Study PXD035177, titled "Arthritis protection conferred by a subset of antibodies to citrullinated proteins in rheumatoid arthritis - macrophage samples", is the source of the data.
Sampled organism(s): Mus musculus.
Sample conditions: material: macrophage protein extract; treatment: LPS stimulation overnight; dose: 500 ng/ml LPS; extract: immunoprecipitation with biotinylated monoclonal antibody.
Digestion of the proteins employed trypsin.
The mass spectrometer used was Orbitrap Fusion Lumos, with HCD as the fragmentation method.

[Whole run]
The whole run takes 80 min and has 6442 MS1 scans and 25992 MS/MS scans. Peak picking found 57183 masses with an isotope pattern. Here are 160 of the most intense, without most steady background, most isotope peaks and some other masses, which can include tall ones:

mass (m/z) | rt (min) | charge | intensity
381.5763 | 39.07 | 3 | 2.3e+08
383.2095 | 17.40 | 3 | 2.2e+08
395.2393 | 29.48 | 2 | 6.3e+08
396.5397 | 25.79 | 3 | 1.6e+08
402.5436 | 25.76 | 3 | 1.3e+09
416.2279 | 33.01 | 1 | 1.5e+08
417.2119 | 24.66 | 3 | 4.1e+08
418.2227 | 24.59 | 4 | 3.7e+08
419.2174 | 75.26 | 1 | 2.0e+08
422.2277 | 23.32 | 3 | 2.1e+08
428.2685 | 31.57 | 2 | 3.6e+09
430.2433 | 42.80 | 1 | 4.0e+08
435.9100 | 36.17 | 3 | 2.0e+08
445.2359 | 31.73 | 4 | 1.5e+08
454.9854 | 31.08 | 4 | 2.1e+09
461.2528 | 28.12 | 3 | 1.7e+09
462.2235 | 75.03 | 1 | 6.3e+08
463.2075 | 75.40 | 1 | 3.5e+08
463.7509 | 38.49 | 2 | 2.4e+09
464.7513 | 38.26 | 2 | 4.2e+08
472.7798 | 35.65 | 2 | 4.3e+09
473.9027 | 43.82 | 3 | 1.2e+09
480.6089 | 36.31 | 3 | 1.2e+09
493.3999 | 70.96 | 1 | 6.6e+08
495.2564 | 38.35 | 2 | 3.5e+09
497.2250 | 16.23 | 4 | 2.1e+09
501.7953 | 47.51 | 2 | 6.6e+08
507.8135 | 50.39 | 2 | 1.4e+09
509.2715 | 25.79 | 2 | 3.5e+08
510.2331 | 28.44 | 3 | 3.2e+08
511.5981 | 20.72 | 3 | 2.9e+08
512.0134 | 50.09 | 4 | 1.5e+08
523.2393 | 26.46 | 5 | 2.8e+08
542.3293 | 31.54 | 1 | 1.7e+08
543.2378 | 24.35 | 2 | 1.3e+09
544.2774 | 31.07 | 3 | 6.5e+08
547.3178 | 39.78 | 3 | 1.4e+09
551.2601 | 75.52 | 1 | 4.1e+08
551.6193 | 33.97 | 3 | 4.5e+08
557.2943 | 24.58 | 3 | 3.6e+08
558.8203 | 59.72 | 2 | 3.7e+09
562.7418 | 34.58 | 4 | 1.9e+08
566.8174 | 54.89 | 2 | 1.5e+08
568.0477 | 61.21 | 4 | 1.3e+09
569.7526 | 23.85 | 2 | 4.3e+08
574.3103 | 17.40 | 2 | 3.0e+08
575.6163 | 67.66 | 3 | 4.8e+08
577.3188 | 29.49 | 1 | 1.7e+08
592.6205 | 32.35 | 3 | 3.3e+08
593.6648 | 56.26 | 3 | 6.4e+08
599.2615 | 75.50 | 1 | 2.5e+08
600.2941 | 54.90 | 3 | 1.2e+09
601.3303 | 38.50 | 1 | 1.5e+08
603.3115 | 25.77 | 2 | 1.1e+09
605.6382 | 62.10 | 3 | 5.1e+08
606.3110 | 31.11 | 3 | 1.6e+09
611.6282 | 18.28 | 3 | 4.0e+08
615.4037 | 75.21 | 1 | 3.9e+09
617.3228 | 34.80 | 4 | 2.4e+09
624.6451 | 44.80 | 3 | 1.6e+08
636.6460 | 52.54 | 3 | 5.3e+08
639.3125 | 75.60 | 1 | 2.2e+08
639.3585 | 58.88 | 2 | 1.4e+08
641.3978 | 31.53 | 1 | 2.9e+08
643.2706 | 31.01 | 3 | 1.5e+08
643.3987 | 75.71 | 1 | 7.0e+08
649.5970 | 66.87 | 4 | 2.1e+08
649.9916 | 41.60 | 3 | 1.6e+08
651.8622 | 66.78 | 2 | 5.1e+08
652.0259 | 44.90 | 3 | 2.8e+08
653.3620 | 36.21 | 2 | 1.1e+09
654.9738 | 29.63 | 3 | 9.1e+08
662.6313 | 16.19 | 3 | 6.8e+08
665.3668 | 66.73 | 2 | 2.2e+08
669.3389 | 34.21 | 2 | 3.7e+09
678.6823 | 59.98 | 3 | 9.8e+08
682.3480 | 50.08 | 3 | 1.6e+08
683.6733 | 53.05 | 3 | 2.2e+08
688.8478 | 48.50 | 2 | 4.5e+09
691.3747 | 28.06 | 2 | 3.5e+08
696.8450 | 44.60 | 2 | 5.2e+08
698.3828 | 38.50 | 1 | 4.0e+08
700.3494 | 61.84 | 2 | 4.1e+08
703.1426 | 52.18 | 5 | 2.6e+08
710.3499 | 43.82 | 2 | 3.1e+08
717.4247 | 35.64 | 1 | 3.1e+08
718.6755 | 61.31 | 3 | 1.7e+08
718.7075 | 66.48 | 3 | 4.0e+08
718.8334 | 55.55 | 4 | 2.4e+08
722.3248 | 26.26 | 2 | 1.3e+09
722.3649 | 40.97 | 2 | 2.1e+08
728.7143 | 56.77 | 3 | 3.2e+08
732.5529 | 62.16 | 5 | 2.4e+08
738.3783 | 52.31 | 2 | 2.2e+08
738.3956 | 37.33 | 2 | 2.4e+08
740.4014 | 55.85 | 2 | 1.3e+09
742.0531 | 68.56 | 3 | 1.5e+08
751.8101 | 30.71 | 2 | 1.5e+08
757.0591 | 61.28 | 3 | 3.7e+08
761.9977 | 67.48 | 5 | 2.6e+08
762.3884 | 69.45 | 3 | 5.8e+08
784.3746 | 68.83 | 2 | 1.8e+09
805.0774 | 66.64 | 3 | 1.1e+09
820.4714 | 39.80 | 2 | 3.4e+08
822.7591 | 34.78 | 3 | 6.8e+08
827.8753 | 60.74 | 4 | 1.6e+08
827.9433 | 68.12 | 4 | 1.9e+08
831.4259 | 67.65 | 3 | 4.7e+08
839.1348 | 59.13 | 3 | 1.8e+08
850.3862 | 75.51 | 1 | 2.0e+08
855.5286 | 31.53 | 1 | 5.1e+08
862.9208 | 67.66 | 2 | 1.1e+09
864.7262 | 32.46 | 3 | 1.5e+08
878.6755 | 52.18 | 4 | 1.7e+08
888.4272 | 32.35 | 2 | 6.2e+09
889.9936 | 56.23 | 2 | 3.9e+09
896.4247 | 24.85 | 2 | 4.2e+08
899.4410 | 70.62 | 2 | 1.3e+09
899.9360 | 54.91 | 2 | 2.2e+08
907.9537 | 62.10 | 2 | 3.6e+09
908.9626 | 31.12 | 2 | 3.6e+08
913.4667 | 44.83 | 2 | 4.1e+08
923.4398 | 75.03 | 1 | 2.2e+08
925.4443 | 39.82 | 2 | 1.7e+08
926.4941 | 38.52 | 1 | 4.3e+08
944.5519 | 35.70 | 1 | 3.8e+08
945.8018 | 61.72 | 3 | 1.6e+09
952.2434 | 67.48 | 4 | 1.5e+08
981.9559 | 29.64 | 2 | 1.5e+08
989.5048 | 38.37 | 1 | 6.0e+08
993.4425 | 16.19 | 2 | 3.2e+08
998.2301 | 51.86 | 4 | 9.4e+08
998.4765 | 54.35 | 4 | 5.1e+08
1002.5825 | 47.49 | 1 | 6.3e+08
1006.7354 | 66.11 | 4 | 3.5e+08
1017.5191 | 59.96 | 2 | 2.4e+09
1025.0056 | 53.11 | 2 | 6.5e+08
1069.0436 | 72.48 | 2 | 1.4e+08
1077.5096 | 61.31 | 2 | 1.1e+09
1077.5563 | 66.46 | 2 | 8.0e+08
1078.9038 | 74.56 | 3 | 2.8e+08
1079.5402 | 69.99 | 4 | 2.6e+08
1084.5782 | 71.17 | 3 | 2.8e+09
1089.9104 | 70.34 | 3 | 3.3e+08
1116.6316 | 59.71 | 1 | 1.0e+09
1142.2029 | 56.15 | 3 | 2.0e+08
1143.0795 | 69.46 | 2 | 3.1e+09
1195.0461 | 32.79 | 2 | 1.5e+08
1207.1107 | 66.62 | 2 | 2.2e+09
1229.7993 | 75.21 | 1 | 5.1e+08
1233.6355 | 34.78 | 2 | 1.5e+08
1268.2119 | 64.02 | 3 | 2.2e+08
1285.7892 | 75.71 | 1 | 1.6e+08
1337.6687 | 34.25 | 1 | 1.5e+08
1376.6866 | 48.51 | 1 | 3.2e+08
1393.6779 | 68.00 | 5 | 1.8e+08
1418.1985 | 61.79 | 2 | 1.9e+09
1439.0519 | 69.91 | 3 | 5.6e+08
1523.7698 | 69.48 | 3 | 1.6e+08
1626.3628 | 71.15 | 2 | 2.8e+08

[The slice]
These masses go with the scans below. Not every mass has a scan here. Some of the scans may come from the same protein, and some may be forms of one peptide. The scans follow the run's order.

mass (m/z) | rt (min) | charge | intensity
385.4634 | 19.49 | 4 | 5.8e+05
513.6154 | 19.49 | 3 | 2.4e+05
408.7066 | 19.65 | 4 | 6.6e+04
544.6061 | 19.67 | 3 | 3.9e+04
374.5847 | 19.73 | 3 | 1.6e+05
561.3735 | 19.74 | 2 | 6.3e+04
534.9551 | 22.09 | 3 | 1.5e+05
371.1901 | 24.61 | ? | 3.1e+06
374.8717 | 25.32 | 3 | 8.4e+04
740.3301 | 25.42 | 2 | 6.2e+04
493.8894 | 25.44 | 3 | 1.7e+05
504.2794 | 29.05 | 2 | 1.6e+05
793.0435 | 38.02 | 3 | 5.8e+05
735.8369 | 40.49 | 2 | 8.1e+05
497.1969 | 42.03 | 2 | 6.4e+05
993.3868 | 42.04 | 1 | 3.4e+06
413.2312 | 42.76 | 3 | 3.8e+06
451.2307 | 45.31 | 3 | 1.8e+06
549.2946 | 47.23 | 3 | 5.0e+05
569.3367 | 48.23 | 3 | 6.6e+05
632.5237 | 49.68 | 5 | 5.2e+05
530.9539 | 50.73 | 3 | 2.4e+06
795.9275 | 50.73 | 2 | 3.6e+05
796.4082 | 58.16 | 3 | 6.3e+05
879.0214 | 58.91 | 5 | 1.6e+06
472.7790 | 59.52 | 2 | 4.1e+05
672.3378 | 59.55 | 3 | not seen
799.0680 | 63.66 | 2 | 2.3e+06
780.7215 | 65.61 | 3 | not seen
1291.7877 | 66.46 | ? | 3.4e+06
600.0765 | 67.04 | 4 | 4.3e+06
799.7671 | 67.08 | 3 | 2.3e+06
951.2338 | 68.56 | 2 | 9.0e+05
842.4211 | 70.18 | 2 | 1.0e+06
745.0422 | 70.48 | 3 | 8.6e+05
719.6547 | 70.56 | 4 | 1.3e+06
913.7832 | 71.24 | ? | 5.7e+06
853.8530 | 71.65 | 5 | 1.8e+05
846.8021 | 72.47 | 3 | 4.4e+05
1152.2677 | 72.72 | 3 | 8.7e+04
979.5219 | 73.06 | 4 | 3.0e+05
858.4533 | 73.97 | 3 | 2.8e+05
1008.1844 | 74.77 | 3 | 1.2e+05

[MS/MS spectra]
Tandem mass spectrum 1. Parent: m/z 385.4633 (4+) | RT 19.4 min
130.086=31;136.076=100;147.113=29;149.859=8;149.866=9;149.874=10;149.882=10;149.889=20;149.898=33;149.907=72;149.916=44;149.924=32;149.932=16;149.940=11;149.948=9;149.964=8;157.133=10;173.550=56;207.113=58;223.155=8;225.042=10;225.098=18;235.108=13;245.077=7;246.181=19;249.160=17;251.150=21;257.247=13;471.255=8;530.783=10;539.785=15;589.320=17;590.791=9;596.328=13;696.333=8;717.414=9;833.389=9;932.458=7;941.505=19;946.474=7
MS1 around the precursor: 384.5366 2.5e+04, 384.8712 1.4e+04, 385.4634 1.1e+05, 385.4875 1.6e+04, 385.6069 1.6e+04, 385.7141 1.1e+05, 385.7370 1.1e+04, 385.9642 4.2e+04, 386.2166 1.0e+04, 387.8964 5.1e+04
Peak annotations:
136.076 imm Y
130.086 y1-17
147.113 y1
246.181 y2
941.505 y8
589.320 y5
539.785 y9(2+)
596.328 y10(2+)
157.133 a2
530.783 y9-18(2+)
717.414 y6
471.255 y8(2+)
Top hit: LAYLHSHKDEVVK, 0.99
Protein: Ras GTPase-activating-like protein IQGAP1 (Iqgap1, Q9JKF1)

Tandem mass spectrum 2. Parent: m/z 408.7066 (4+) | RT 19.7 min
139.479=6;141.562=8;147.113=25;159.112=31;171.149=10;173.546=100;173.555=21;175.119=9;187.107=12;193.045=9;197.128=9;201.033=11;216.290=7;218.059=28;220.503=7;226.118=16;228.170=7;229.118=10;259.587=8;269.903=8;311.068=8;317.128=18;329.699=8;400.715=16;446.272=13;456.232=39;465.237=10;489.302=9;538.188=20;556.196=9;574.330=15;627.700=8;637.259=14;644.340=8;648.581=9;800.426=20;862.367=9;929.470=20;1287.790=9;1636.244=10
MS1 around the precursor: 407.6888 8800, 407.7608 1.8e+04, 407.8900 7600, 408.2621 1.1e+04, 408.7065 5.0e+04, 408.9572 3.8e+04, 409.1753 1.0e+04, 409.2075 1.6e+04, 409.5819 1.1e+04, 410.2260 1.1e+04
Peak annotations:
456.232 y8-18(2+)
218.059 b2
147.113 y1
800.426 y7
929.470 y8
317.128 b3
400.715 y7(2+)
465.237 y8(2+)
489.302 y4
Top hit: GC(+57.02)VVTSVESSHDVKK, 0.90
Protein: Pleckstrin (Plek, Q9JHK5)

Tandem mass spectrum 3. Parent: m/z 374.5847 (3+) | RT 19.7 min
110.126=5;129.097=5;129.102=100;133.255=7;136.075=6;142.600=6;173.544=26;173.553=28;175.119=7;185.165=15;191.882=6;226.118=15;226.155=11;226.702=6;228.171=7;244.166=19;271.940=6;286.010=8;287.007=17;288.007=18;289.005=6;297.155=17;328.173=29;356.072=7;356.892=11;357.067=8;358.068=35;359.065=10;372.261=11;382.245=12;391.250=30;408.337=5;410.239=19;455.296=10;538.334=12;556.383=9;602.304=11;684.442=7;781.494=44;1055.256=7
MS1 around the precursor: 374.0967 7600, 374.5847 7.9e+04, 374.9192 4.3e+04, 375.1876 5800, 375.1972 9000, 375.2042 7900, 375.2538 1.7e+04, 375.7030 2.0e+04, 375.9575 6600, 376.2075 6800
Peak annotations:
129.102 y1-18
781.494 y7
391.250 y7(2+)
244.166 y2
410.239 internal PQAI
297.155 internal PQA
185.165 a2
538.334 internal PQAIK
226.155 y2-18
372.261 y3
455.296 y8(2+)
556.383 y5
684.442 y6
Top hit: LVKPQAIKPK, 0.99
Protein: Large ribosomal subunit protein eL29 (Rpl29, P47915)

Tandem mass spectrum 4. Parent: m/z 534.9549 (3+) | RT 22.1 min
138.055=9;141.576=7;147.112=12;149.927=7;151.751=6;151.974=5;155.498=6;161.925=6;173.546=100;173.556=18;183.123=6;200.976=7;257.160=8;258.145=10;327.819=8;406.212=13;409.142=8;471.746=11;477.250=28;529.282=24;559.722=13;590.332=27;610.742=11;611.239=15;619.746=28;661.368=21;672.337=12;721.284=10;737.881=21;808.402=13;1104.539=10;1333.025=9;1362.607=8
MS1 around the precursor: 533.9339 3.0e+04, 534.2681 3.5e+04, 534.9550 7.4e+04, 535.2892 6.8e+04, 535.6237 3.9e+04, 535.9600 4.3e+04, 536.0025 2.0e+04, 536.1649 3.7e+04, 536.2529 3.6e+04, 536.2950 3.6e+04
Peak annotations:
477.250 y4
590.332 y5
529.282 p-17(3+)
737.881 y13(2+)
661.368 y6
406.212 y3
147.112 y1
672.337 y12-18(2+)
471.746 b8(2+)
258.145 y2-17
1104.539 y10
257.160 y2-18
Top hit: KLEKAENEALAMQK, 0.99
Protein: B-cell receptor-associated protein 31 (Bcap31, Q61335)

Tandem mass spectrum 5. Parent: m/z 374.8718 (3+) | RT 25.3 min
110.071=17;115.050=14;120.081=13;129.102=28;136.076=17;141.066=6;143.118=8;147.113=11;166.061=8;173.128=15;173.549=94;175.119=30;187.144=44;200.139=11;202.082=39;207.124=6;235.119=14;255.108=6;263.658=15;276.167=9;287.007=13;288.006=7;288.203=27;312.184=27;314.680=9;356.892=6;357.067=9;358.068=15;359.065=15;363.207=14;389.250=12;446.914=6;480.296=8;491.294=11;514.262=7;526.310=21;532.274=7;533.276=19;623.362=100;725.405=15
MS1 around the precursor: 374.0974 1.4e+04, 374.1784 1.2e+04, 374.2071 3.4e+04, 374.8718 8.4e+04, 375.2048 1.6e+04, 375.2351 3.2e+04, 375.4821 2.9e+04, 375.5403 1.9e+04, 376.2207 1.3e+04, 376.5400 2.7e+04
Peak annotations:
623.362 y5
175.119 y1
312.184 y5(2+)
526.310 y4
110.071 imm H
263.658 y4(2+)
115.050 b2
389.250 y3
276.167 y2
255.108 b4-18
Top hit: GGASNLPHLTR, 0.99
Protein: Phosphatidylinositol 3,4,5-trisphosphate 5-phosphatase 2 (Inppl1, Q6P549)

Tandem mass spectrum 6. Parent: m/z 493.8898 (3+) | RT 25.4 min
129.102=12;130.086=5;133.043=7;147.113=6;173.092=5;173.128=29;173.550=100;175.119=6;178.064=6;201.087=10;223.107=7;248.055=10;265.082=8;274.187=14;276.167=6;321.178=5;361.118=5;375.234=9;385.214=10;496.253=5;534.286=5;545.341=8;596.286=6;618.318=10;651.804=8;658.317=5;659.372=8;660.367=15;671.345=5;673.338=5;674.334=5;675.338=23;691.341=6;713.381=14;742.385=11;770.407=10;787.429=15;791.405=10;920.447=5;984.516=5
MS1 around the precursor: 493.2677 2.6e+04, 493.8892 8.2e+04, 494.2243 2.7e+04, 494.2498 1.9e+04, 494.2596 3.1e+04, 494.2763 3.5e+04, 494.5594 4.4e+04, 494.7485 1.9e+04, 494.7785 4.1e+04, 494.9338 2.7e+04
Peak annotations:
660.367 y5
129.102 y1-18
791.405 y6
545.341 y4
651.804 y11-17(2+)
133.043 a1
596.286 y10(2+)
147.113 y1
920.447 y7
496.253 y8(2+)
130.086 y1-17
Top hit: C(+57.02)QAEAEMDEIRK, 0.99
Protein: FK506-binding protein 15 (Fkbp15, Q6P9Q6)

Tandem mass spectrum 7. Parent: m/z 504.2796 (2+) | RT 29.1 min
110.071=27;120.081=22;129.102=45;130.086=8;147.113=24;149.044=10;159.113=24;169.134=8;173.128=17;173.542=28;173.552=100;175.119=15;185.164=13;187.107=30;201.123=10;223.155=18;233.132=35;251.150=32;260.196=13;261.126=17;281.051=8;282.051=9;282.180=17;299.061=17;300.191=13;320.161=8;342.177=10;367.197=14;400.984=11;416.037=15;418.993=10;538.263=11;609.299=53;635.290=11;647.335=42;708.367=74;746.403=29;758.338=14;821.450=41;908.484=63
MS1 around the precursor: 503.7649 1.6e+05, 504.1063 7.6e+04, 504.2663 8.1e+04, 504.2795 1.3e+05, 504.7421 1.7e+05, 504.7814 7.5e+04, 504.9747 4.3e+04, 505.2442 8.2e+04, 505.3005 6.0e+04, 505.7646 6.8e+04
Peak annotations:
708.367 y6
908.484 y8
609.299 y5
129.102 y1-18
821.450 y7
187.107 b2
147.113 y1
159.113 a2
282.180 b3-18
367.197 y3
300.191 b3
342.177 internal VNQ
130.086 y1-17
Top hit: VSIVNQYGK, 0.99
Protein: RNA exonuclease 4 (Rexo4, Q6PAQ4)

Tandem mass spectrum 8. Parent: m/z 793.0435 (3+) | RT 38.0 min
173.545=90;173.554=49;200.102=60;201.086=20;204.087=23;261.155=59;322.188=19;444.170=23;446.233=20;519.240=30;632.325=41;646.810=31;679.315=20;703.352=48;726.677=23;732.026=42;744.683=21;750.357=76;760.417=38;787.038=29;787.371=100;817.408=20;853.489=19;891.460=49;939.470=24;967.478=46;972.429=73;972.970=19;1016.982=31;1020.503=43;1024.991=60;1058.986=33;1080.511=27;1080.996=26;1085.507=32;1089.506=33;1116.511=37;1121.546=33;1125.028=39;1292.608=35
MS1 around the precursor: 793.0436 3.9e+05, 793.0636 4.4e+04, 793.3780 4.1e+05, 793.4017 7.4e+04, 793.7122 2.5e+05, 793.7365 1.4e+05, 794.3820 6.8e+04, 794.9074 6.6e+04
Peak annotations:
787.371 p-17(3+)
750.357 y20(3+)
972.429 b10
200.102 b3
1024.991 y18(2+)
261.155 y2
891.460 y7
703.352 y12(2+)
967.478 y17(2+)
1020.503 y8
632.325 y5
1125.028 y20(2+)
760.417 y6
1116.511 y20-17(2+)
1292.608 y11
1089.506 y19(2+)
1121.546 y9
1058.986 b20(2+)
1085.507 b11
646.810 y11(2+)
519.240 y4
787.038 p-18(3+)
1080.511 y19-18(2+)
1080.996 y19-17(2+)
444.170 b5
726.677 y19(3+)
679.315 b14(2+)
817.408 y14(2+)
446.233 y7(2+)
201.086 internal AE
Top hit: GAAEDGDKLDIGNTEMKLEENK, 0.99
Protein: B-cell receptor-associated protein 31 (Bcap31, Q61335)

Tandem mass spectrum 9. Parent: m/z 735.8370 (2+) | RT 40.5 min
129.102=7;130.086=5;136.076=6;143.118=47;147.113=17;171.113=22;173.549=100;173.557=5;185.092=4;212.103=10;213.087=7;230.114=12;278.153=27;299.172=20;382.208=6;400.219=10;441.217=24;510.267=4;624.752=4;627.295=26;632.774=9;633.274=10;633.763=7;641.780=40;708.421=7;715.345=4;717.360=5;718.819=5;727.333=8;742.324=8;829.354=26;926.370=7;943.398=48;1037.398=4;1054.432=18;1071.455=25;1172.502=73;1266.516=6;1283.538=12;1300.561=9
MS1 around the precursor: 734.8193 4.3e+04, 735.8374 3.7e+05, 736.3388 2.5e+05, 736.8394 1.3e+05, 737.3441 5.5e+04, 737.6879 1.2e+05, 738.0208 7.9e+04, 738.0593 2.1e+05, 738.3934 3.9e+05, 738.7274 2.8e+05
Peak annotations:
1172.502 y9
943.398 y7
143.118 a2
641.780 y10-18(2+)
278.153 y2
829.354 y6
627.295 y4
1071.455 y8
441.217 y3
171.113 b2
299.172 b3
1054.432 y8-17
147.113 y1
230.114 internal QT
1283.538 y10-17
212.103 internal QT-18
400.219 b4
1300.561 y10
742.324 y5
926.370 y7-17
129.102 y1-18
136.076 imm Y
382.208 b4-18
130.086 y1-17
510.267 b5-18
Top hit: GLQTQNSDWYMK, 0.99
Protein: Ras GTPase-activating-like protein IQGAP1 (Iqgap1, Q9JKF1)

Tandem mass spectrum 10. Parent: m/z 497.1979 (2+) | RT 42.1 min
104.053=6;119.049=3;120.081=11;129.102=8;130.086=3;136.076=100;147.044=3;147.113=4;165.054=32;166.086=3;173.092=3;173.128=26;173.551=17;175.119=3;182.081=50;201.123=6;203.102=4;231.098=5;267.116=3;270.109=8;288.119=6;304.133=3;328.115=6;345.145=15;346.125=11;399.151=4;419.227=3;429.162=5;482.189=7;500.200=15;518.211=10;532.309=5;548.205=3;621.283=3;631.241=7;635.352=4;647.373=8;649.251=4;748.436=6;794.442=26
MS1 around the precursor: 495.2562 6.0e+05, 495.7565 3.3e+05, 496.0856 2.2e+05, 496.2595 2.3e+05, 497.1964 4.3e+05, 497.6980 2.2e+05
Peak annotations:
136.076 imm Y
182.081 y1
345.145 y2
500.200 b5-18
346.125 b3
518.211 b5
270.109 internal DTA-18
631.241 b6-18
288.119 internal DTA
104.053 imm M
328.115 b3-18
231.098 b2
429.162 b4-18
203.102 a2
649.251 b6
173.092 internal TA
304.133 internal TAM
Top hit: TEDTAMYY, 0.99
Protein: Igh protein (Igh, Q66K04)

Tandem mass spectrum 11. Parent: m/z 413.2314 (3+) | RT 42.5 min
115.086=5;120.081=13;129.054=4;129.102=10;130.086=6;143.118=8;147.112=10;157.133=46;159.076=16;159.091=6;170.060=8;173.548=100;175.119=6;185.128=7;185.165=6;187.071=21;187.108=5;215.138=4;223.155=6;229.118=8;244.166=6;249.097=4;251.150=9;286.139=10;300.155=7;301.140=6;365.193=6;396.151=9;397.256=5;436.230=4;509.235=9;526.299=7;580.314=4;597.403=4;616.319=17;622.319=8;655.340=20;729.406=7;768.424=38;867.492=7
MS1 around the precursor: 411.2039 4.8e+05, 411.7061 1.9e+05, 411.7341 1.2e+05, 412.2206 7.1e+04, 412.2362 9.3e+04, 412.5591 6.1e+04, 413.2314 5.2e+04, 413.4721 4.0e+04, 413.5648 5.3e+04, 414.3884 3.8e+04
Peak annotations:
157.133 a2
768.424 y6
655.340 y5
129.102 y1-18
147.112 y1
286.139 internal DAV
509.235 internal LEEH
396.151 internal EEH
185.128 b2
526.299 y4
300.155 b3
867.492 y7
130.086 y1-17
397.256 y3
Top hit: ALDAVLEEHLK, 0.99
Protein: HEAT repeat-containing protein 1 (Heatr1, G3X9B1)

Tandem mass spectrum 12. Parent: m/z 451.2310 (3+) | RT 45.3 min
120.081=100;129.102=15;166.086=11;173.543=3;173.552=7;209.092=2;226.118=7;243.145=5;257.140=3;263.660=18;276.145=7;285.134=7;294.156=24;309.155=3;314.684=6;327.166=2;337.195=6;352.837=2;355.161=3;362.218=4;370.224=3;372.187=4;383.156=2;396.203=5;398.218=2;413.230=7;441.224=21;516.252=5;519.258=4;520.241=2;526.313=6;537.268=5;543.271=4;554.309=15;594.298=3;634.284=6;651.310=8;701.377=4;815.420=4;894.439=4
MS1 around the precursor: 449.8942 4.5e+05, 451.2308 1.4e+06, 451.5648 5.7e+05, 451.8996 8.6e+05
Peak annotations:
120.081 imm F
294.156 b3
441.224 b4
129.102 a2
554.309 b5
166.086 y1
651.310 y5
276.145 b3-18
285.134 internal HF
413.230 a4
634.284 y5-17
526.313 a5
537.268 y4
243.145 internal NK
815.420 b7
372.187 internal NKE
701.377 b6
519.258 y4-18
894.439 y7-17
257.140 internal HF-28
398.218 internal HFI
520.241 y4-17
Top hit: GVHFIFNKENF, 0.99
Protein: NADPH oxidase 2 (Cybb, Q61093)

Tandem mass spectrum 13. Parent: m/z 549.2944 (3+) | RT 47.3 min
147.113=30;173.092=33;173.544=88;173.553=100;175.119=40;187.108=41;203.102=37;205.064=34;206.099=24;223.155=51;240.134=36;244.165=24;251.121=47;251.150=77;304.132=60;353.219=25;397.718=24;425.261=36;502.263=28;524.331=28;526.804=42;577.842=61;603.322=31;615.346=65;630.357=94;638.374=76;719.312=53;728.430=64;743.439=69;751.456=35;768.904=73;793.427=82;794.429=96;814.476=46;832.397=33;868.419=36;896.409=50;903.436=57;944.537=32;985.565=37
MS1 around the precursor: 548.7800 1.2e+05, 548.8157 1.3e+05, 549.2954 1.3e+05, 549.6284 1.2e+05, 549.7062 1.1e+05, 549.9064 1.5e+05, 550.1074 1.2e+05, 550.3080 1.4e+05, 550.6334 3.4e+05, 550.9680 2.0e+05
Peak annotations:
630.357 y5
743.439 y6
903.436 b8
719.312 b6
814.476 y7
175.119 y1
832.397 b7
Top hit: VRESSC(+57.02)LALNDLLR, 0.90
Protein: Proteasome adapter and scaffold protein ECM29 (Ecpas, Q6PDI5)

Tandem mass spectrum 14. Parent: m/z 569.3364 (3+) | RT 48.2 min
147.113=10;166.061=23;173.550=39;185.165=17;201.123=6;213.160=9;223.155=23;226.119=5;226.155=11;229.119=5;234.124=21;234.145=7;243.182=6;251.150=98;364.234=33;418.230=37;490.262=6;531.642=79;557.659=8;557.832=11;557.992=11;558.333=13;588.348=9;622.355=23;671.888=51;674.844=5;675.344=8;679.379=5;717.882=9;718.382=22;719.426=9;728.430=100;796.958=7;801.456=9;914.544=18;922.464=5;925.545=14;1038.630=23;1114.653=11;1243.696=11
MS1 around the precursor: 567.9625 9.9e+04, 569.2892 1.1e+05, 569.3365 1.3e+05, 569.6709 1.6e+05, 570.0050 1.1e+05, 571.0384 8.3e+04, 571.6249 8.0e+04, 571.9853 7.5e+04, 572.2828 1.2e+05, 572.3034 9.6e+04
Peak annotations:
728.430 y13(2+)
251.150 b2
531.642 y14(3+)
671.888 y12(2+)
418.230 y4
364.234 b3
223.155 a2
622.355 y11(2+)
914.544 y8
185.165 internal LV-28
558.333 y10(2+) isotope
557.832 y10(2+)
1243.696 y11
1114.653 y10
147.113 y1
801.456 y7
213.160 internal LV
588.348 b10(2+)
719.426 y13-18(2+)
234.145 y2
796.958 y14(2+)
201.123 internal SL
679.379 b6
229.119 internal VE
Top hit: LHLVESLLNRIPSSK, 0.99
Protein: Proteasome adapter and scaffold protein ECM29 (Ecpas, Q6PDI5)

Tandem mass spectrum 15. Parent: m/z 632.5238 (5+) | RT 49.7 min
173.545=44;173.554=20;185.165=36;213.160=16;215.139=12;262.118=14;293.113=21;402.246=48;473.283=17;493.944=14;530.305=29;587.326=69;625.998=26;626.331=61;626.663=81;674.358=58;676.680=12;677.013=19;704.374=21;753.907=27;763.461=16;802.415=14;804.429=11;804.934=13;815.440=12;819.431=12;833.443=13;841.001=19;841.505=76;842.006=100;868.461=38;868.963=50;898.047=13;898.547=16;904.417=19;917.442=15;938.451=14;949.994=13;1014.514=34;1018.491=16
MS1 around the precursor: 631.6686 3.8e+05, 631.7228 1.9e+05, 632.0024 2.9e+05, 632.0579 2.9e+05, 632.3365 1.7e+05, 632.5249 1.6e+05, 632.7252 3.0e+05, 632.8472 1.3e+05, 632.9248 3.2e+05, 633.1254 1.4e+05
Peak annotations:
587.326 y7
674.358 y8
868.963 b15(2+) isotope
402.246 y4
868.461 b15(2+)
1014.514 b17(2+)
530.305 y6
753.907 b12(2+)
704.374 b11(2+)
677.013 b17(3+) isotope
473.283 y5
1018.491 y11
917.442 y10
938.451 b7
802.415 y9
804.934 b13(2+) isotope
949.994 b16(2+)
676.680 b17(3+)
804.429 b13(2+)
Top hit: C(+57.02)LREEIHKDLLVTGAYEITDQSGGAGGLR, 0.99
Protein: Transmembrane emp24 domain-containing protein 10 (Tmed10, Q9D1D4)

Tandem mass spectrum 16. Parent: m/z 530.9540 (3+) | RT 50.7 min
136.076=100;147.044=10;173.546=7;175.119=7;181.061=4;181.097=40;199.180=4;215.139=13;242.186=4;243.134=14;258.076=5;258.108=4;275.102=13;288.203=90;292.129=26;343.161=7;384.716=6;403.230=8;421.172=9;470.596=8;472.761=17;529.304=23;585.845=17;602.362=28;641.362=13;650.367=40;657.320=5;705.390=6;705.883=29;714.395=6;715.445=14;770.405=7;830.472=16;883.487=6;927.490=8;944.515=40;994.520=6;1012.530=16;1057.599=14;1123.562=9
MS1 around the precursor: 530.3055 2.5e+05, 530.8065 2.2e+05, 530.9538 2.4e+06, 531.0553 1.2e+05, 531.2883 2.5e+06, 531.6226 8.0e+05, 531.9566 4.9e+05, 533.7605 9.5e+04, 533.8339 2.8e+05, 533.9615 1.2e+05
Peak annotations:
136.076 imm Y
288.203 y2
944.515 y8
650.367 y11(2+)
705.883 y12-17(2+)
602.362 y5
292.129 b2
529.304 y9(2+)
585.845 y10(2+)
472.761 y8(2+)
830.472 y7
715.445 y6
1057.599 y9
243.134 internal EL
275.102 b2-17
641.362 y11-18(2+)
215.139 internal EL-28
421.172 b3
927.490 y8-17
403.230 y3
343.161 internal IND
175.119 y1
714.395 y12(2+)
705.390 y12-18(2+)
258.108 internal QE
Top hit: YQELINDIAKDIR, 0.99
Protein: Ras GTPase-activating-like protein IQGAP1 (Iqgap1, Q9JKF1)

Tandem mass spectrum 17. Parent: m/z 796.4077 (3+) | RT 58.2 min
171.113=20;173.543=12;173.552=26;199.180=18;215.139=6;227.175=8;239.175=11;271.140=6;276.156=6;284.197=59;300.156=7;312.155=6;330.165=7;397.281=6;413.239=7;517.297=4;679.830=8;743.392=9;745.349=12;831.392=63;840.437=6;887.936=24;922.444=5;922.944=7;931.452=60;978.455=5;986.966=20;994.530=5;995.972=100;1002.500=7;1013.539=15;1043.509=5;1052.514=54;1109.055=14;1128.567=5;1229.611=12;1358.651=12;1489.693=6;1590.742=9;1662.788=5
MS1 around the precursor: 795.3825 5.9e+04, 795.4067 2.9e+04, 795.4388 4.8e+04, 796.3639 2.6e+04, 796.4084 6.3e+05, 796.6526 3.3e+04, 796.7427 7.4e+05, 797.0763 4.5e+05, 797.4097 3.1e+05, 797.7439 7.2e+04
Peak annotations:
995.972 y17(2+)
831.392 y14(2+)
931.452 y16(2+)
284.197 b3
1052.514 y18(2+)
887.936 y15(2+)
171.113 b2
986.966 y17-18(2+)
199.180 internal LL-28
1013.539 y8
1109.055 y19(2+)
1358.651 y11
745.349 y12(2+)
1229.611 y10
1590.742 y13
743.392 y6
679.830 y11(2+)
227.175 internal LL
922.944 y16-17(2+)
330.165 internal IES
1489.693 y12
276.156 y2
397.281 b4
312.155 internal IES-18
922.444 y16-18(2+)
1043.509 y18-18(2+)
1128.567 y9
517.297 y4
Top hit: GLLIESLATMETDNRPELQEK, 0.99
Protein: Proteasome adapter and scaffold protein ECM29 (Ecpas, Q6PDI5)

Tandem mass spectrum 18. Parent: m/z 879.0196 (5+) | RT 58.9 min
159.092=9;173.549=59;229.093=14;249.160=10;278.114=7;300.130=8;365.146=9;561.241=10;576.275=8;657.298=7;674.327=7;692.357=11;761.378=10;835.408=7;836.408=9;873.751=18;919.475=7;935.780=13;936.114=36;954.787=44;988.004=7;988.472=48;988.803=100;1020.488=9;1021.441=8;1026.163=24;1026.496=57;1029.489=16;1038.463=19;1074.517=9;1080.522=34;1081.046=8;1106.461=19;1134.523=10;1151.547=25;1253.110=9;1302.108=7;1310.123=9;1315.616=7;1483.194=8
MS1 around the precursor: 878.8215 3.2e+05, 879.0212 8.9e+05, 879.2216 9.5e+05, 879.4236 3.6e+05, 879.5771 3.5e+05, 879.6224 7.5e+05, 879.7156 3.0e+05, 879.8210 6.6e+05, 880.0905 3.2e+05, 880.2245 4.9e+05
Peak annotations:
988.803 y26(3+)
1026.496 y27(3+)
936.114 y24(3+)
1151.547 b10
1038.463 b9
229.093 b2
692.357 y12(2+)
1134.523 b10-17
561.241 b5
365.146 internal SYN
159.092 imm W
1253.110 y22(2+)
300.130 b3
1021.441 b9-17
1081.046 y19(2+)
988.004 y17(2+)
657.298 b6-17
1302.108 y23-17(2+)
278.114 internal YN
674.327 b6
919.475 y16(2+)
Top hit: NNANFLSYNIYLTGWDESQAN(+0.98)HFAVHHDEEKDVITGLK, 0.45 / NNANFLSYNIYLTGWDESQANHFAVHHDEEKDVITGLK isolated at M+1, 0.30 / NNANFLSYNIYLTGWDESQ(+0.98)ANHFAVHHDEEKDVITGLK, 0.05 / other, 0.20
Protein: NADPH oxidase 2 (Cybb, Q61093), if the peptide is right

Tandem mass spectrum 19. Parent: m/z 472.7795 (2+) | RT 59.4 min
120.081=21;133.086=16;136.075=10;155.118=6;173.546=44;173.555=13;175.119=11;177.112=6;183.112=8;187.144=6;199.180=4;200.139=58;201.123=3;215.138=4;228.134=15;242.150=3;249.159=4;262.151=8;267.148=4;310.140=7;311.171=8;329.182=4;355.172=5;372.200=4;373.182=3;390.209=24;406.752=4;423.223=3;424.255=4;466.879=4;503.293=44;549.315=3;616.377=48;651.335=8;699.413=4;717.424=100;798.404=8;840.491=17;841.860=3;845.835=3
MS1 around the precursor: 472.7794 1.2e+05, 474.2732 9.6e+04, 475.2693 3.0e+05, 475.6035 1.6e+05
Peak annotations: no assignments
Top hit: unidentified

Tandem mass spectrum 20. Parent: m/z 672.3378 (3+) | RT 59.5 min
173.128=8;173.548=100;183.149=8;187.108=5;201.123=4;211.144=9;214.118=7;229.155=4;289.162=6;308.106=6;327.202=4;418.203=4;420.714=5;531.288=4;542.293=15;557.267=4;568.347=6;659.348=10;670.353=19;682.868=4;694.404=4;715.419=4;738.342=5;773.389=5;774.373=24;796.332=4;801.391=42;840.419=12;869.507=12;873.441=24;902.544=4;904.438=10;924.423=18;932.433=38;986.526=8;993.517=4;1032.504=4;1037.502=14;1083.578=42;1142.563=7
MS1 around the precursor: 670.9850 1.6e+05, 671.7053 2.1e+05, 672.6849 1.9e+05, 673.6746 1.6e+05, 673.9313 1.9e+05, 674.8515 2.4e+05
Peak annotations:
801.391 b7
1083.578 y9
932.433 b8
774.373 y6
873.441 y7
670.353 b6
542.293 y9(2+)
659.348 y5
904.438 a8
211.144 internal PL
183.149 internal PL-28
986.526 y8
1142.563 b10
289.162 y2
418.203 y3
557.267 b5
531.288 y4
Top hit: ERAEALMMPLVDQLENR, 0.99
Protein: HEAT repeat-containing protein 1 (Heatr1, G3X9B1)

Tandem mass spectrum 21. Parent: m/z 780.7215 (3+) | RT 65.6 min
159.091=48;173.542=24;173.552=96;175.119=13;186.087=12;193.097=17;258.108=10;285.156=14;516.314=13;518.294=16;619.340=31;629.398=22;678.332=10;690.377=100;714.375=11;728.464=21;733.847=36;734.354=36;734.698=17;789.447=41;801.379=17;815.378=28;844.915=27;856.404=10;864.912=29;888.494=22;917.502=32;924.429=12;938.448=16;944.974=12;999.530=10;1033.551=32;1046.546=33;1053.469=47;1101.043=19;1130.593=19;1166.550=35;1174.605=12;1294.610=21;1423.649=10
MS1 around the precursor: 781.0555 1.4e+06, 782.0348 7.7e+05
Peak annotations:
690.377 y6
1053.469 b9
789.447 y7
1166.550 b10
1046.546 y9
917.502 y8
619.340 y5
1294.610 b11
518.294 y4
285.156 b3
175.119 y1
186.087 b2
924.429 b8
1174.605 y10
1423.649 b12
258.108 internal QE
Top hit: NAVLEHMEELQEQVATLTER, 0.99
Protein: Formin-like protein 1 (Fmnl1, Q9JL26)

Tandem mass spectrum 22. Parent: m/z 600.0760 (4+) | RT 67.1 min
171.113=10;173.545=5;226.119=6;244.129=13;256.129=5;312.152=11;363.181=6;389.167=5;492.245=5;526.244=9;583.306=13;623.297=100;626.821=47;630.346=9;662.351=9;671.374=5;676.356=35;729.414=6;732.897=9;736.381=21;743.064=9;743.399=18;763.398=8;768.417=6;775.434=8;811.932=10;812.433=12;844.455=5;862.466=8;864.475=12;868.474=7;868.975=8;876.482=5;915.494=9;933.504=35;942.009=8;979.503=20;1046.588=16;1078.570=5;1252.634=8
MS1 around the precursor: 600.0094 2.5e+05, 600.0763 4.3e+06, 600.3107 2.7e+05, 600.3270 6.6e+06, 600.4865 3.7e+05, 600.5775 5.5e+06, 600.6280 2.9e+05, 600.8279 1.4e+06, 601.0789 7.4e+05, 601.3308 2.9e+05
Peak annotations:
623.297 y5
626.821 y11(2+)
676.356 y12(2+)
933.504 b9
736.381 y6
979.503 y8
743.399 y20(3+) isotope
1046.588 b10
583.306 y10(2+)
244.129 internal DK
864.475 y7
812.433 y15(2+) isotope
312.152 y5(2+)
811.932 y15(2+)
171.113 b2
732.897 y13(2+)
743.064 y20(3+)
662.351 b6
526.244 y4
915.494 b9-18
775.434 b7
868.975 y16(2+) isotope
1252.634 y11
942.009 y17(2+)
862.466 b8
868.474 y16(2+)
768.417 y14(2+)
363.181 y3
492.245 internal TDKF
389.167 internal SSVD
1078.570 y9
844.455 b8-18
Top hit: AVTDKFLSAIVSSVDKIPYGMR, 0.99
Protein: Ras GTPase-activating-like protein IQGAP1 (Iqgap1, Q9JKF1)

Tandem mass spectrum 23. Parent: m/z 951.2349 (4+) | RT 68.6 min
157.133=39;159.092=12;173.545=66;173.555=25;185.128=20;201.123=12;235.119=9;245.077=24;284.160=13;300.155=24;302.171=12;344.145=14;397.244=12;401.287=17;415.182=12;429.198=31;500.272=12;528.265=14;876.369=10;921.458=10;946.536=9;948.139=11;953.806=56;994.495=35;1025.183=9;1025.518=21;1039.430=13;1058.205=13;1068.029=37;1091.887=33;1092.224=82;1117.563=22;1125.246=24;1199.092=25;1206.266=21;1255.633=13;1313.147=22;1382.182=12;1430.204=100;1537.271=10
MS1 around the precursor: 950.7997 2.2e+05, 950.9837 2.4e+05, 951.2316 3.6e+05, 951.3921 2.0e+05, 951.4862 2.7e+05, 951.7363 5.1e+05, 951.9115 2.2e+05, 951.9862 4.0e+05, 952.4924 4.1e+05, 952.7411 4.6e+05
Peak annotations:
1430.204 y24(2+)
1092.224 y28(3+) isotope
953.806 y24(3+)
157.133 a2
1068.029 y18(2+)
994.495 y17(2+)
1091.887 y28(3+)
429.198 b4
1199.092 y20(2+)
300.155 b3
245.077 internal DE
1313.147 y22(2+)
1117.563 y19(2+)
1206.266 y31(3+)
1025.518 y26(3+) isotope
185.128 b2
401.287 y3
528.265 b5
344.145 internal DEV
1255.633 y21(2+)
1058.205 y27(3+)
284.160 internal TVT-18
302.171 internal TVT
201.123 internal VT
500.272 a5
159.092 imm W
1537.271 y26(2+)
921.458 y23(3+)
1025.183 y26(3+)
235.119 internal PH
Top hit: ALDEVTVTIPHDIYVFGTQENSVGDREWLDLLR isolated at M+1, 0.90
Protein: Phosphatidylinositol 3,4,5-trisphosphate 5-phosphatase 2 (Inppl1, Q6P549)

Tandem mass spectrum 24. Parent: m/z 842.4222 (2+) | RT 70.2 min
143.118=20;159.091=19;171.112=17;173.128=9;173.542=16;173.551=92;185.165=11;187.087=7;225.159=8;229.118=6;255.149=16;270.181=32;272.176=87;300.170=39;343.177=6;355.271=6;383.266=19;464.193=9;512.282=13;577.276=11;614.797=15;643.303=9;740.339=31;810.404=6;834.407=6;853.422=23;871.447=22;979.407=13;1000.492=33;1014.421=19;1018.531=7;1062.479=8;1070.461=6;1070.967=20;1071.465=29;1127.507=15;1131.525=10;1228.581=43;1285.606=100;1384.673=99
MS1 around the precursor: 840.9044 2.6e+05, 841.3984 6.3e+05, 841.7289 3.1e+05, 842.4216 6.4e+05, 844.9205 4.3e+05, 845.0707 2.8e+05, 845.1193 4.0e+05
Peak annotations:
1285.606 y10
1384.673 y11
272.176 a2
1228.581 y9
300.170 b2
1000.492 y7
270.181 internal IVG
740.339 y5
853.422 y6
159.091 imm W
614.797 y9(2+)
577.276 y4
1131.525 y8
643.303 y10(2+)
464.193 y3
Top hit: WIVGPMFLYLC(+57.02)ER, 0.99
Protein: NADPH oxidase 2 (Cybb, Q61093)

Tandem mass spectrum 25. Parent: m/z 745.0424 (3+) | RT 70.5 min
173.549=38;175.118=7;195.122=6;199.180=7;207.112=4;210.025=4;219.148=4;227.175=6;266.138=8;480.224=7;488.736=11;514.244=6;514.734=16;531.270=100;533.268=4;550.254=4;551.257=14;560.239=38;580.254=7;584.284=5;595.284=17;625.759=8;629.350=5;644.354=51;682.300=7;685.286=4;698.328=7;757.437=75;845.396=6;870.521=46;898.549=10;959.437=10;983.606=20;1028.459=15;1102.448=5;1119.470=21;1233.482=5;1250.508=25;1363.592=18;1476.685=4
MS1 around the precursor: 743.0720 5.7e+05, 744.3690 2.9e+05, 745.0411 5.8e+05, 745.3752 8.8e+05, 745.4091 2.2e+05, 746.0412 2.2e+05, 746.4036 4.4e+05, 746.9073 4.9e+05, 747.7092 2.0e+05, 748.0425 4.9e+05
Peak annotations:
531.270 y4
757.437 y6
644.354 y5
870.521 y7
1250.508 b11
1119.470 b10
983.606 y8
1363.592 b12
959.437 b9
266.138 y4(2+)
175.118 y1
698.328 b7
199.180 internal LI-28
514.244 y4-17
227.175 internal LI
845.396 b8
584.284 b6
1102.448 b10-17
1233.482 b11-17
1476.685 b13
Top hit: APAAC(+57.02)LNFNC(+57.02)MLILLPVC(+57.02)R, 0.98
Protein: NADPH oxidase 2 (Cybb, Q61093)

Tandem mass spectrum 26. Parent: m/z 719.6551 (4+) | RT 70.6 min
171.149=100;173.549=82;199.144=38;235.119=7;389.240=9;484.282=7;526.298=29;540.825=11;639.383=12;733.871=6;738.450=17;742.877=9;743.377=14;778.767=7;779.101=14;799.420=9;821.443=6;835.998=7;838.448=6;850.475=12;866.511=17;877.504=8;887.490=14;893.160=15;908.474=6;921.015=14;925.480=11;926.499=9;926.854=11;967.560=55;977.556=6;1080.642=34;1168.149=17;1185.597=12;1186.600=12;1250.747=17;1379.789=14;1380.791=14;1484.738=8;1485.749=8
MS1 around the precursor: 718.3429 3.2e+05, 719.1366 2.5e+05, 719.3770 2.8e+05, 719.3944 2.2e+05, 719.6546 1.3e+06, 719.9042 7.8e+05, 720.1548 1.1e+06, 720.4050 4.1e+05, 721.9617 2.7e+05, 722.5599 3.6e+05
Peak annotations:
171.149 a2
967.560 y8
199.144 b2
1080.642 y9
526.298 y4
738.450 y6
866.511 y7
1250.747 y11
893.160 y23(3+)
1380.791 y12 isotope
779.101 y20(3+) isotope
1379.789 y12
540.825 y9(2+)
389.240 y3
484.282 y8(2+)
778.767 y20(3+)
235.119 internal PH
Top hit: VVETLPHFISPYLEGLLTQVIHLEK, 0.90
Protein: HEAT repeat-containing protein 1 (Heatr1, G3X9B1)

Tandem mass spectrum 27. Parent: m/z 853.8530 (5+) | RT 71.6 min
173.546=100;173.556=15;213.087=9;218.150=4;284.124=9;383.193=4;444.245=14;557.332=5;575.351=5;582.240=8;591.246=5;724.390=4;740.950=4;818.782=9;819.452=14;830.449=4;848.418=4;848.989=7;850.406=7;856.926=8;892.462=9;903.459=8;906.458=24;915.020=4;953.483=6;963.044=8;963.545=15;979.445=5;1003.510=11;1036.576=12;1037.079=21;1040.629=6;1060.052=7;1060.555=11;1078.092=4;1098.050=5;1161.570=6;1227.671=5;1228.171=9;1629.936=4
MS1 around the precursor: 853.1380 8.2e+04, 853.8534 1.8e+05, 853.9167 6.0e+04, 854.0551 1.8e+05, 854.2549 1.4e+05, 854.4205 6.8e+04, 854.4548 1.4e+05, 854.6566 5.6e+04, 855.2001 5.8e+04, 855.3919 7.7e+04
Peak annotations:
906.458 b16(2+)
1037.079 y18(2+) isotope
963.545 y17(2+) isotope
444.245 y4
1036.576 y18(2+)
1228.171 y22(2+) isotope
284.124 internal PDA
818.782 y22(3+)
856.926 b15(2+)
963.044 y17(2+)
848.989 y15(2+)
1040.629 y9
1227.671 y22(2+)
557.332 y5
383.193 internal VPDA
218.150 y2
740.950 y13(2+)
848.418 b15-17(2+)
Top hit: NAQDKQELHLFMLSGVPDAVFDLTDLDVLKLELIPEAK, 0.90
Protein: Volume-regulated anion channel subunit LRRC8D (Lrrc8d, Q8BGR2)

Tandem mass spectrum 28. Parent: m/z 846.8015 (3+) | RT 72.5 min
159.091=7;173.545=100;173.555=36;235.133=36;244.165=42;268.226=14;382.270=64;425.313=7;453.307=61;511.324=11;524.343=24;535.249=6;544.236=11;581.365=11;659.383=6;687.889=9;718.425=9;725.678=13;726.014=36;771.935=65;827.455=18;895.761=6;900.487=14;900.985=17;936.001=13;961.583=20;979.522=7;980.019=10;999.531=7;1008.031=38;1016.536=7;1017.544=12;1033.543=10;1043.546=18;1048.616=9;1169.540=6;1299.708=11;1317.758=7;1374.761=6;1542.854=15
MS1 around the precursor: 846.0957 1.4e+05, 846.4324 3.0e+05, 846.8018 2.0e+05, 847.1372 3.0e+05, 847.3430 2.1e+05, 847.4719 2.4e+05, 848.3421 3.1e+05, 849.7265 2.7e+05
Peak annotations:
771.935 y16(2+)
382.270 b2
453.307 b3
244.165 y2
1008.031 y21(2+)
524.343 b4
961.583 y9
827.455 y17-17(2+)
1043.546 y22(2+)
900.985 y18(2+) isotope
1542.854 y16
268.226 b1
900.487 y18(2+)
936.001 y19(2+)
581.365 b5
511.324 y5
980.019 y20(2+) isotope
1048.616 y10
687.889 y14(2+)
1317.758 y13
979.522 y20(2+)
425.313 a3
659.383 y13(2+)
1374.761 y14
Top hit: (+210.20)-GNAAGSAEQPAGPTASPPKQPAVPK, 0.90
Protein: Formin-like protein 1 (Fmnl1, Q9JL26)

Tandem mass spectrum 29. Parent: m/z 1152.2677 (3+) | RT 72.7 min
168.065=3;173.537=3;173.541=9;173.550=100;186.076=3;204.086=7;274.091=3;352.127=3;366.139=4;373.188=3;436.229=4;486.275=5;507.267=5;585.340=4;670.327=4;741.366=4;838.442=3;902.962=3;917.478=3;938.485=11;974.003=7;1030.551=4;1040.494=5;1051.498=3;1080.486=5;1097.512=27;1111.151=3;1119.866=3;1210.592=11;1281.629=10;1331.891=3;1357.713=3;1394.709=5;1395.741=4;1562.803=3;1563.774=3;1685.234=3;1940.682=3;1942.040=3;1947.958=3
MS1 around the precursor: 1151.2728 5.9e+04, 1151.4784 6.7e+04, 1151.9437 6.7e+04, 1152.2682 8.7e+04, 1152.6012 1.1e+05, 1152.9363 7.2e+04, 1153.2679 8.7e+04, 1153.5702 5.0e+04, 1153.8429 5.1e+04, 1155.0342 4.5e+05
Peak annotations:
1097.512 y10
938.485 b16(2+)
1210.592 y11
1281.629 y12
974.003 b17(2+)
1040.494 y9
1394.709 y13
507.267 y4
1080.486 y10-17
486.275 b4
1030.551 b18(2+)
436.229 y3
585.340 b5
741.366 y6
670.327 y5
838.442 b14(2+)
1562.803 b13
902.962 b15(2+)
373.188 b3
Top hit: VLC(+57.02)LVEMSEKPYILEAALIALGNNAAYAFNR isolated at M+1, 0.99
Protein: Armadillo repeat-containing X-linked protein 3 (Armcx3, Q8BHS6)

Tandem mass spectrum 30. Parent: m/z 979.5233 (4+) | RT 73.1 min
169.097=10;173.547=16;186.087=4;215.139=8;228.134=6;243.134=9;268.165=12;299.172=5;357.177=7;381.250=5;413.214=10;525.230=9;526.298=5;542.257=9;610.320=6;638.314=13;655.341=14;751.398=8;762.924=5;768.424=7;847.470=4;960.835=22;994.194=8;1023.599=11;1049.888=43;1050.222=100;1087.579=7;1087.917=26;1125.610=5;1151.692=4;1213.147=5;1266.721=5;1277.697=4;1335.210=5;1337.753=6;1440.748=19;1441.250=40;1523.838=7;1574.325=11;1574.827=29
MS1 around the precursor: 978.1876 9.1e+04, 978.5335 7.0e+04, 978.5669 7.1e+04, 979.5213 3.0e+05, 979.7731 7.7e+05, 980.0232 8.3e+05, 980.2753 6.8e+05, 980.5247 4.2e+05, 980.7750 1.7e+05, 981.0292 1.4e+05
Peak annotations:
1050.222 y28(3+) isotope
1049.888 y28(3+)
1441.250 y25(2+) isotope
1574.827 y28(2+) isotope
1087.917 y29(3+) isotope
960.835 y25(3+)
1440.748 y25(2+)
655.341 b6
638.314 b6-17
268.165 internal PAV
1574.325 y28(2+)
1023.599 y9
169.097 internal PA
413.214 internal NANL
243.134 b2
525.230 b5-17
542.257 b5
751.398 b7-17
215.139 a2
357.177 b3
1087.579 y29(3+)
1523.838 y13
768.424 b7
1337.753 y12
228.134 internal NL
1213.147 y21(2+)
381.250 internal IPAV
1266.721 y11
299.172 internal ANL
1151.692 y10
186.087 internal NA
847.470 y15(2+)
Top hit: IENANLIPAVPDDKFQDLLDAVWADKGFIFLASLR, 0.90
Protein: Thrombospondin-1 (Thbs1, P35441)

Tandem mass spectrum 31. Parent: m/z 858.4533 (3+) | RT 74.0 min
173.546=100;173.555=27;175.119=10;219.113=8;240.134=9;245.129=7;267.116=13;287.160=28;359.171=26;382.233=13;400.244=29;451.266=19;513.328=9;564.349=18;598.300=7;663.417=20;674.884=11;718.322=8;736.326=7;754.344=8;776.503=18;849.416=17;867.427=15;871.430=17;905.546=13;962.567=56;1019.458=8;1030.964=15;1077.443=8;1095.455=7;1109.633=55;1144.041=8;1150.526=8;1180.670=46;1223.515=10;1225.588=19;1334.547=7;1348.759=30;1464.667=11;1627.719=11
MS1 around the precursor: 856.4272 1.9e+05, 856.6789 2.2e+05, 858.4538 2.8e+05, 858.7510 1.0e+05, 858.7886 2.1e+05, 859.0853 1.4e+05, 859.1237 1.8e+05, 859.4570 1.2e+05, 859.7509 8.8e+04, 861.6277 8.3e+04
Peak annotations:
962.567 y8
1109.633 y9
1180.670 y10
1348.759 y12
359.171 internal PFN
663.417 y5
451.266 y3
1225.588 b11
564.349 y4
776.503 y6
849.416 b8-18
867.427 b8
905.546 y7
267.116 a2
674.884 y12(2+)
175.119 y1
240.134 internal PAA
754.344 b7
219.113 internal AF
598.300 internal PFNPAA
245.129 internal PF
736.326 b7-18
Top hit: YMTGTTVLPFNPAAFGEIVLYLR, 0.99
Protein: Proteasome adapter and scaffold protein ECM29 (Ecpas, Q6PDI5)

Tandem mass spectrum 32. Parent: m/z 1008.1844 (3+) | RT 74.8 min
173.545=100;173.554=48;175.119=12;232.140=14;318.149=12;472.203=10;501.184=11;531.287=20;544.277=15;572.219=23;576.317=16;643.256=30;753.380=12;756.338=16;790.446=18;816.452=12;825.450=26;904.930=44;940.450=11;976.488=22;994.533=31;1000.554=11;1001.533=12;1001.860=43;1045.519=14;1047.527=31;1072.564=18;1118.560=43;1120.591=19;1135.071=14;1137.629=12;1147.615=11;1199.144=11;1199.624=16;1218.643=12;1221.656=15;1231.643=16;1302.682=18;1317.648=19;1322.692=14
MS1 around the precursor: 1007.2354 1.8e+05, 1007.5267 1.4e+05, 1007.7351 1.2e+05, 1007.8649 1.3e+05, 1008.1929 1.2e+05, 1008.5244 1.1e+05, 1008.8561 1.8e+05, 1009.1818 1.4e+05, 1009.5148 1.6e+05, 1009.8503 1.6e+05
Peak annotations:
1118.560 y11
1047.527 y10
976.488 y9
531.287 y5
1302.682 y13
1231.643 y12
232.140 y2
175.119 y1
816.452 y8
472.203 b5-18
Top hit: SATETIGSFLDSTSPLLAIAAC(+57.02)TALGEIGR, 0.90
Protein: Proteasome adapter and scaffold protein ECM29 (Ecpas, Q6PDI5)

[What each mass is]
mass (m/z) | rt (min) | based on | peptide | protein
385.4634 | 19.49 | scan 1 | LAYLHSHKDEVVK | Iqgap1
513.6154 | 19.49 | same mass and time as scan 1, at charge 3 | LAYLHSHKDEVVK | Iqgap1
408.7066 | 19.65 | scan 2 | GC(+57.02)VVTSVESSHDVKK | Plek
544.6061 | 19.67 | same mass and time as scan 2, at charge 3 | GC(+57.02)VVTSVESSHDVKK | Plek
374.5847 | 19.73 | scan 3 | LVKPQAIKPK | Rpl29
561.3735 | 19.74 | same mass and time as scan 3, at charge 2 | LVKPQAIKPK | Rpl29
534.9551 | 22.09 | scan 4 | KLEKAENEALAMQK | Bcap31
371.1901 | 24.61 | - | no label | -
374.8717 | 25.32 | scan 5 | GGASNLPHLTR | Inppl1
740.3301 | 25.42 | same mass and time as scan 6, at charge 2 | C(+57.02)QAEAEMDEIRK | Fkbp15
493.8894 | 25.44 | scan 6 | C(+57.02)QAEAEMDEIRK | Fkbp15
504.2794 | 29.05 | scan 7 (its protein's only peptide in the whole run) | VSIVNQYGK | Rexo4 (rests on one peptide)
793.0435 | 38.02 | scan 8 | GAAEDGDKLDIGNTEMKLEENK | Bcap31
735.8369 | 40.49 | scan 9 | GLQTQNSDWYMK | Iqgap1
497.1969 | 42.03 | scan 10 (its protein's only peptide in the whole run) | TEDTAMYY | Igh (rests on one peptide)
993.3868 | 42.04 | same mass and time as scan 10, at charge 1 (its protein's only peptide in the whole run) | TEDTAMYY | Igh (rests on one peptide)
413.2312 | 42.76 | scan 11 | ALDAVLEEHLK | Heatr1
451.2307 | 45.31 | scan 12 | GVHFIFNKENF | Cybb
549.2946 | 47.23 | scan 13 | VRESSC(+57.02)LALNDLLR | Ecpas
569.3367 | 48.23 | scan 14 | LHLVESLLNRIPSSK | Ecpas
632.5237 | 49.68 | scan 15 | C(+57.02)LREEIHKDLLVTGAYEITDQSGGAGGLR | Tmed10
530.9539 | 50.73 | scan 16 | YQELINDIAKDIR | Iqgap1
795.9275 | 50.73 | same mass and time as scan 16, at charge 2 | YQELINDIAKDIR | Iqgap1
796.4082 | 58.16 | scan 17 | GLLIESLATMETDNRPELQEK | Ecpas
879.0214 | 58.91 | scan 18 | NNANFLSYNIYLTGWDESQAN(+0.98)HFAVHHDEEKDVITGLK (only a guess) | Cybb, if the peptide is right
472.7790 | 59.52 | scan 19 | no label | -
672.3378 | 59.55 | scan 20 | ERAEALMMPLVDQLENR | Heatr1
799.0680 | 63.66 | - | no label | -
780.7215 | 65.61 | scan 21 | NAVLEHMEELQEQVATLTER | Fmnl1
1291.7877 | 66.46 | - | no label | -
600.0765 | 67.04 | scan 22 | AVTDKFLSAIVSSVDKIPYGMR | Iqgap1
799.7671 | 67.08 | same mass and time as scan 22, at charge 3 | AVTDKFLSAIVSSVDKIPYGMR | Iqgap1
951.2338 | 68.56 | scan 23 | ALDEVTVTIPHDIYVFGTQENSVGDREWLDLLR isolated at M+1 | Inppl1
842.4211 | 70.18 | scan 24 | WIVGPMFLYLC(+57.02)ER | Cybb
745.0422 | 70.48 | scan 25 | APAAC(+57.02)LNFNC(+57.02)MLILLPVC(+57.02)R | Cybb
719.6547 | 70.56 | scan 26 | VVETLPHFISPYLEGLLTQVIHLEK | Heatr1
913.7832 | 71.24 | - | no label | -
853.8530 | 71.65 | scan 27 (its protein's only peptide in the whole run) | NAQDKQELHLFMLSGVPDAVFDLTDLDVLKLELIPEAK | Lrrc8d (rests on one peptide)
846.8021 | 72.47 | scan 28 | (+210.20)-GNAAGSAEQPAGPTASPPKQPAVPK | Fmnl1
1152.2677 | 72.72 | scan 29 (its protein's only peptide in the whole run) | VLC(+57.02)LVEMSEKPYILEAALIALGNNAAYAFNR isolated at M+1 | Armcx3 (rests on one peptide)
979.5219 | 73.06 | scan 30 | IENANLIPAVPDDKFQDLLDAVWADKGFIFLASLR | Thbs1
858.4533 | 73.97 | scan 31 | YMTGTTVLPFNPAAFGEIVLYLR | Ecpas
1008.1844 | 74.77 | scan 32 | SATETIGSFLDSTSPLLAIAAC(+57.02)TALGEIGR | Ecpas

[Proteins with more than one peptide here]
- Scans 1, 9, 16 and 22: 4 peptides of Ras GTPase-activating-like protein IQGAP1 (Iqgap1, Q9JKF1). These scans cover residues 337-348, 799-811, 1140-1161 and 1478-1490 of its 1657 residues.
- Scans 4 and 8: 2 peptides of B-cell receptor-associated protein 31 (Bcap31, Q61335). These scans cover residues 160-181 and 200-213 of its 245 residues.
- Scans 5 and 23: 2 peptides of Phosphatidylinositol 3,4,5-trisphosphate 5-phosphatase 2 (Inppl1, Q6P549). These scans cover residues 199-209 and 455-487 of its 1257 residues.
- Scans 11, 20 and 26: 3 peptides of HEAT repeat-containing protein 1 (Heatr1, G3X9B1). These scans cover residues 439-449, 1766-1790 and 2013-2029 of its 2143 residues.
- Scans 12, 24 and 25: 3 peptides of NADPH oxidase 2 (Cybb, Q61093). These scans cover residues 55-73, 272-284 and 560-570 of its 570 residues. Scan 18 may belong here too.
- Scans 13, 14, 17, 31 and 32: 5 peptides of Proteasome adapter and scaffold protein ECM29 (Ecpas, Q6PDI5). These scans cover residues 573-595, 788-817, 833-847, 1173-1186 and 1808-1828 of its 1840 residues.
- Scans 21 and 28: 2 peptides of Formin-like protein 1 (Fmnl1, Q9JL26). These scans cover residues 2-26 and 394-413 of its 1094 residues.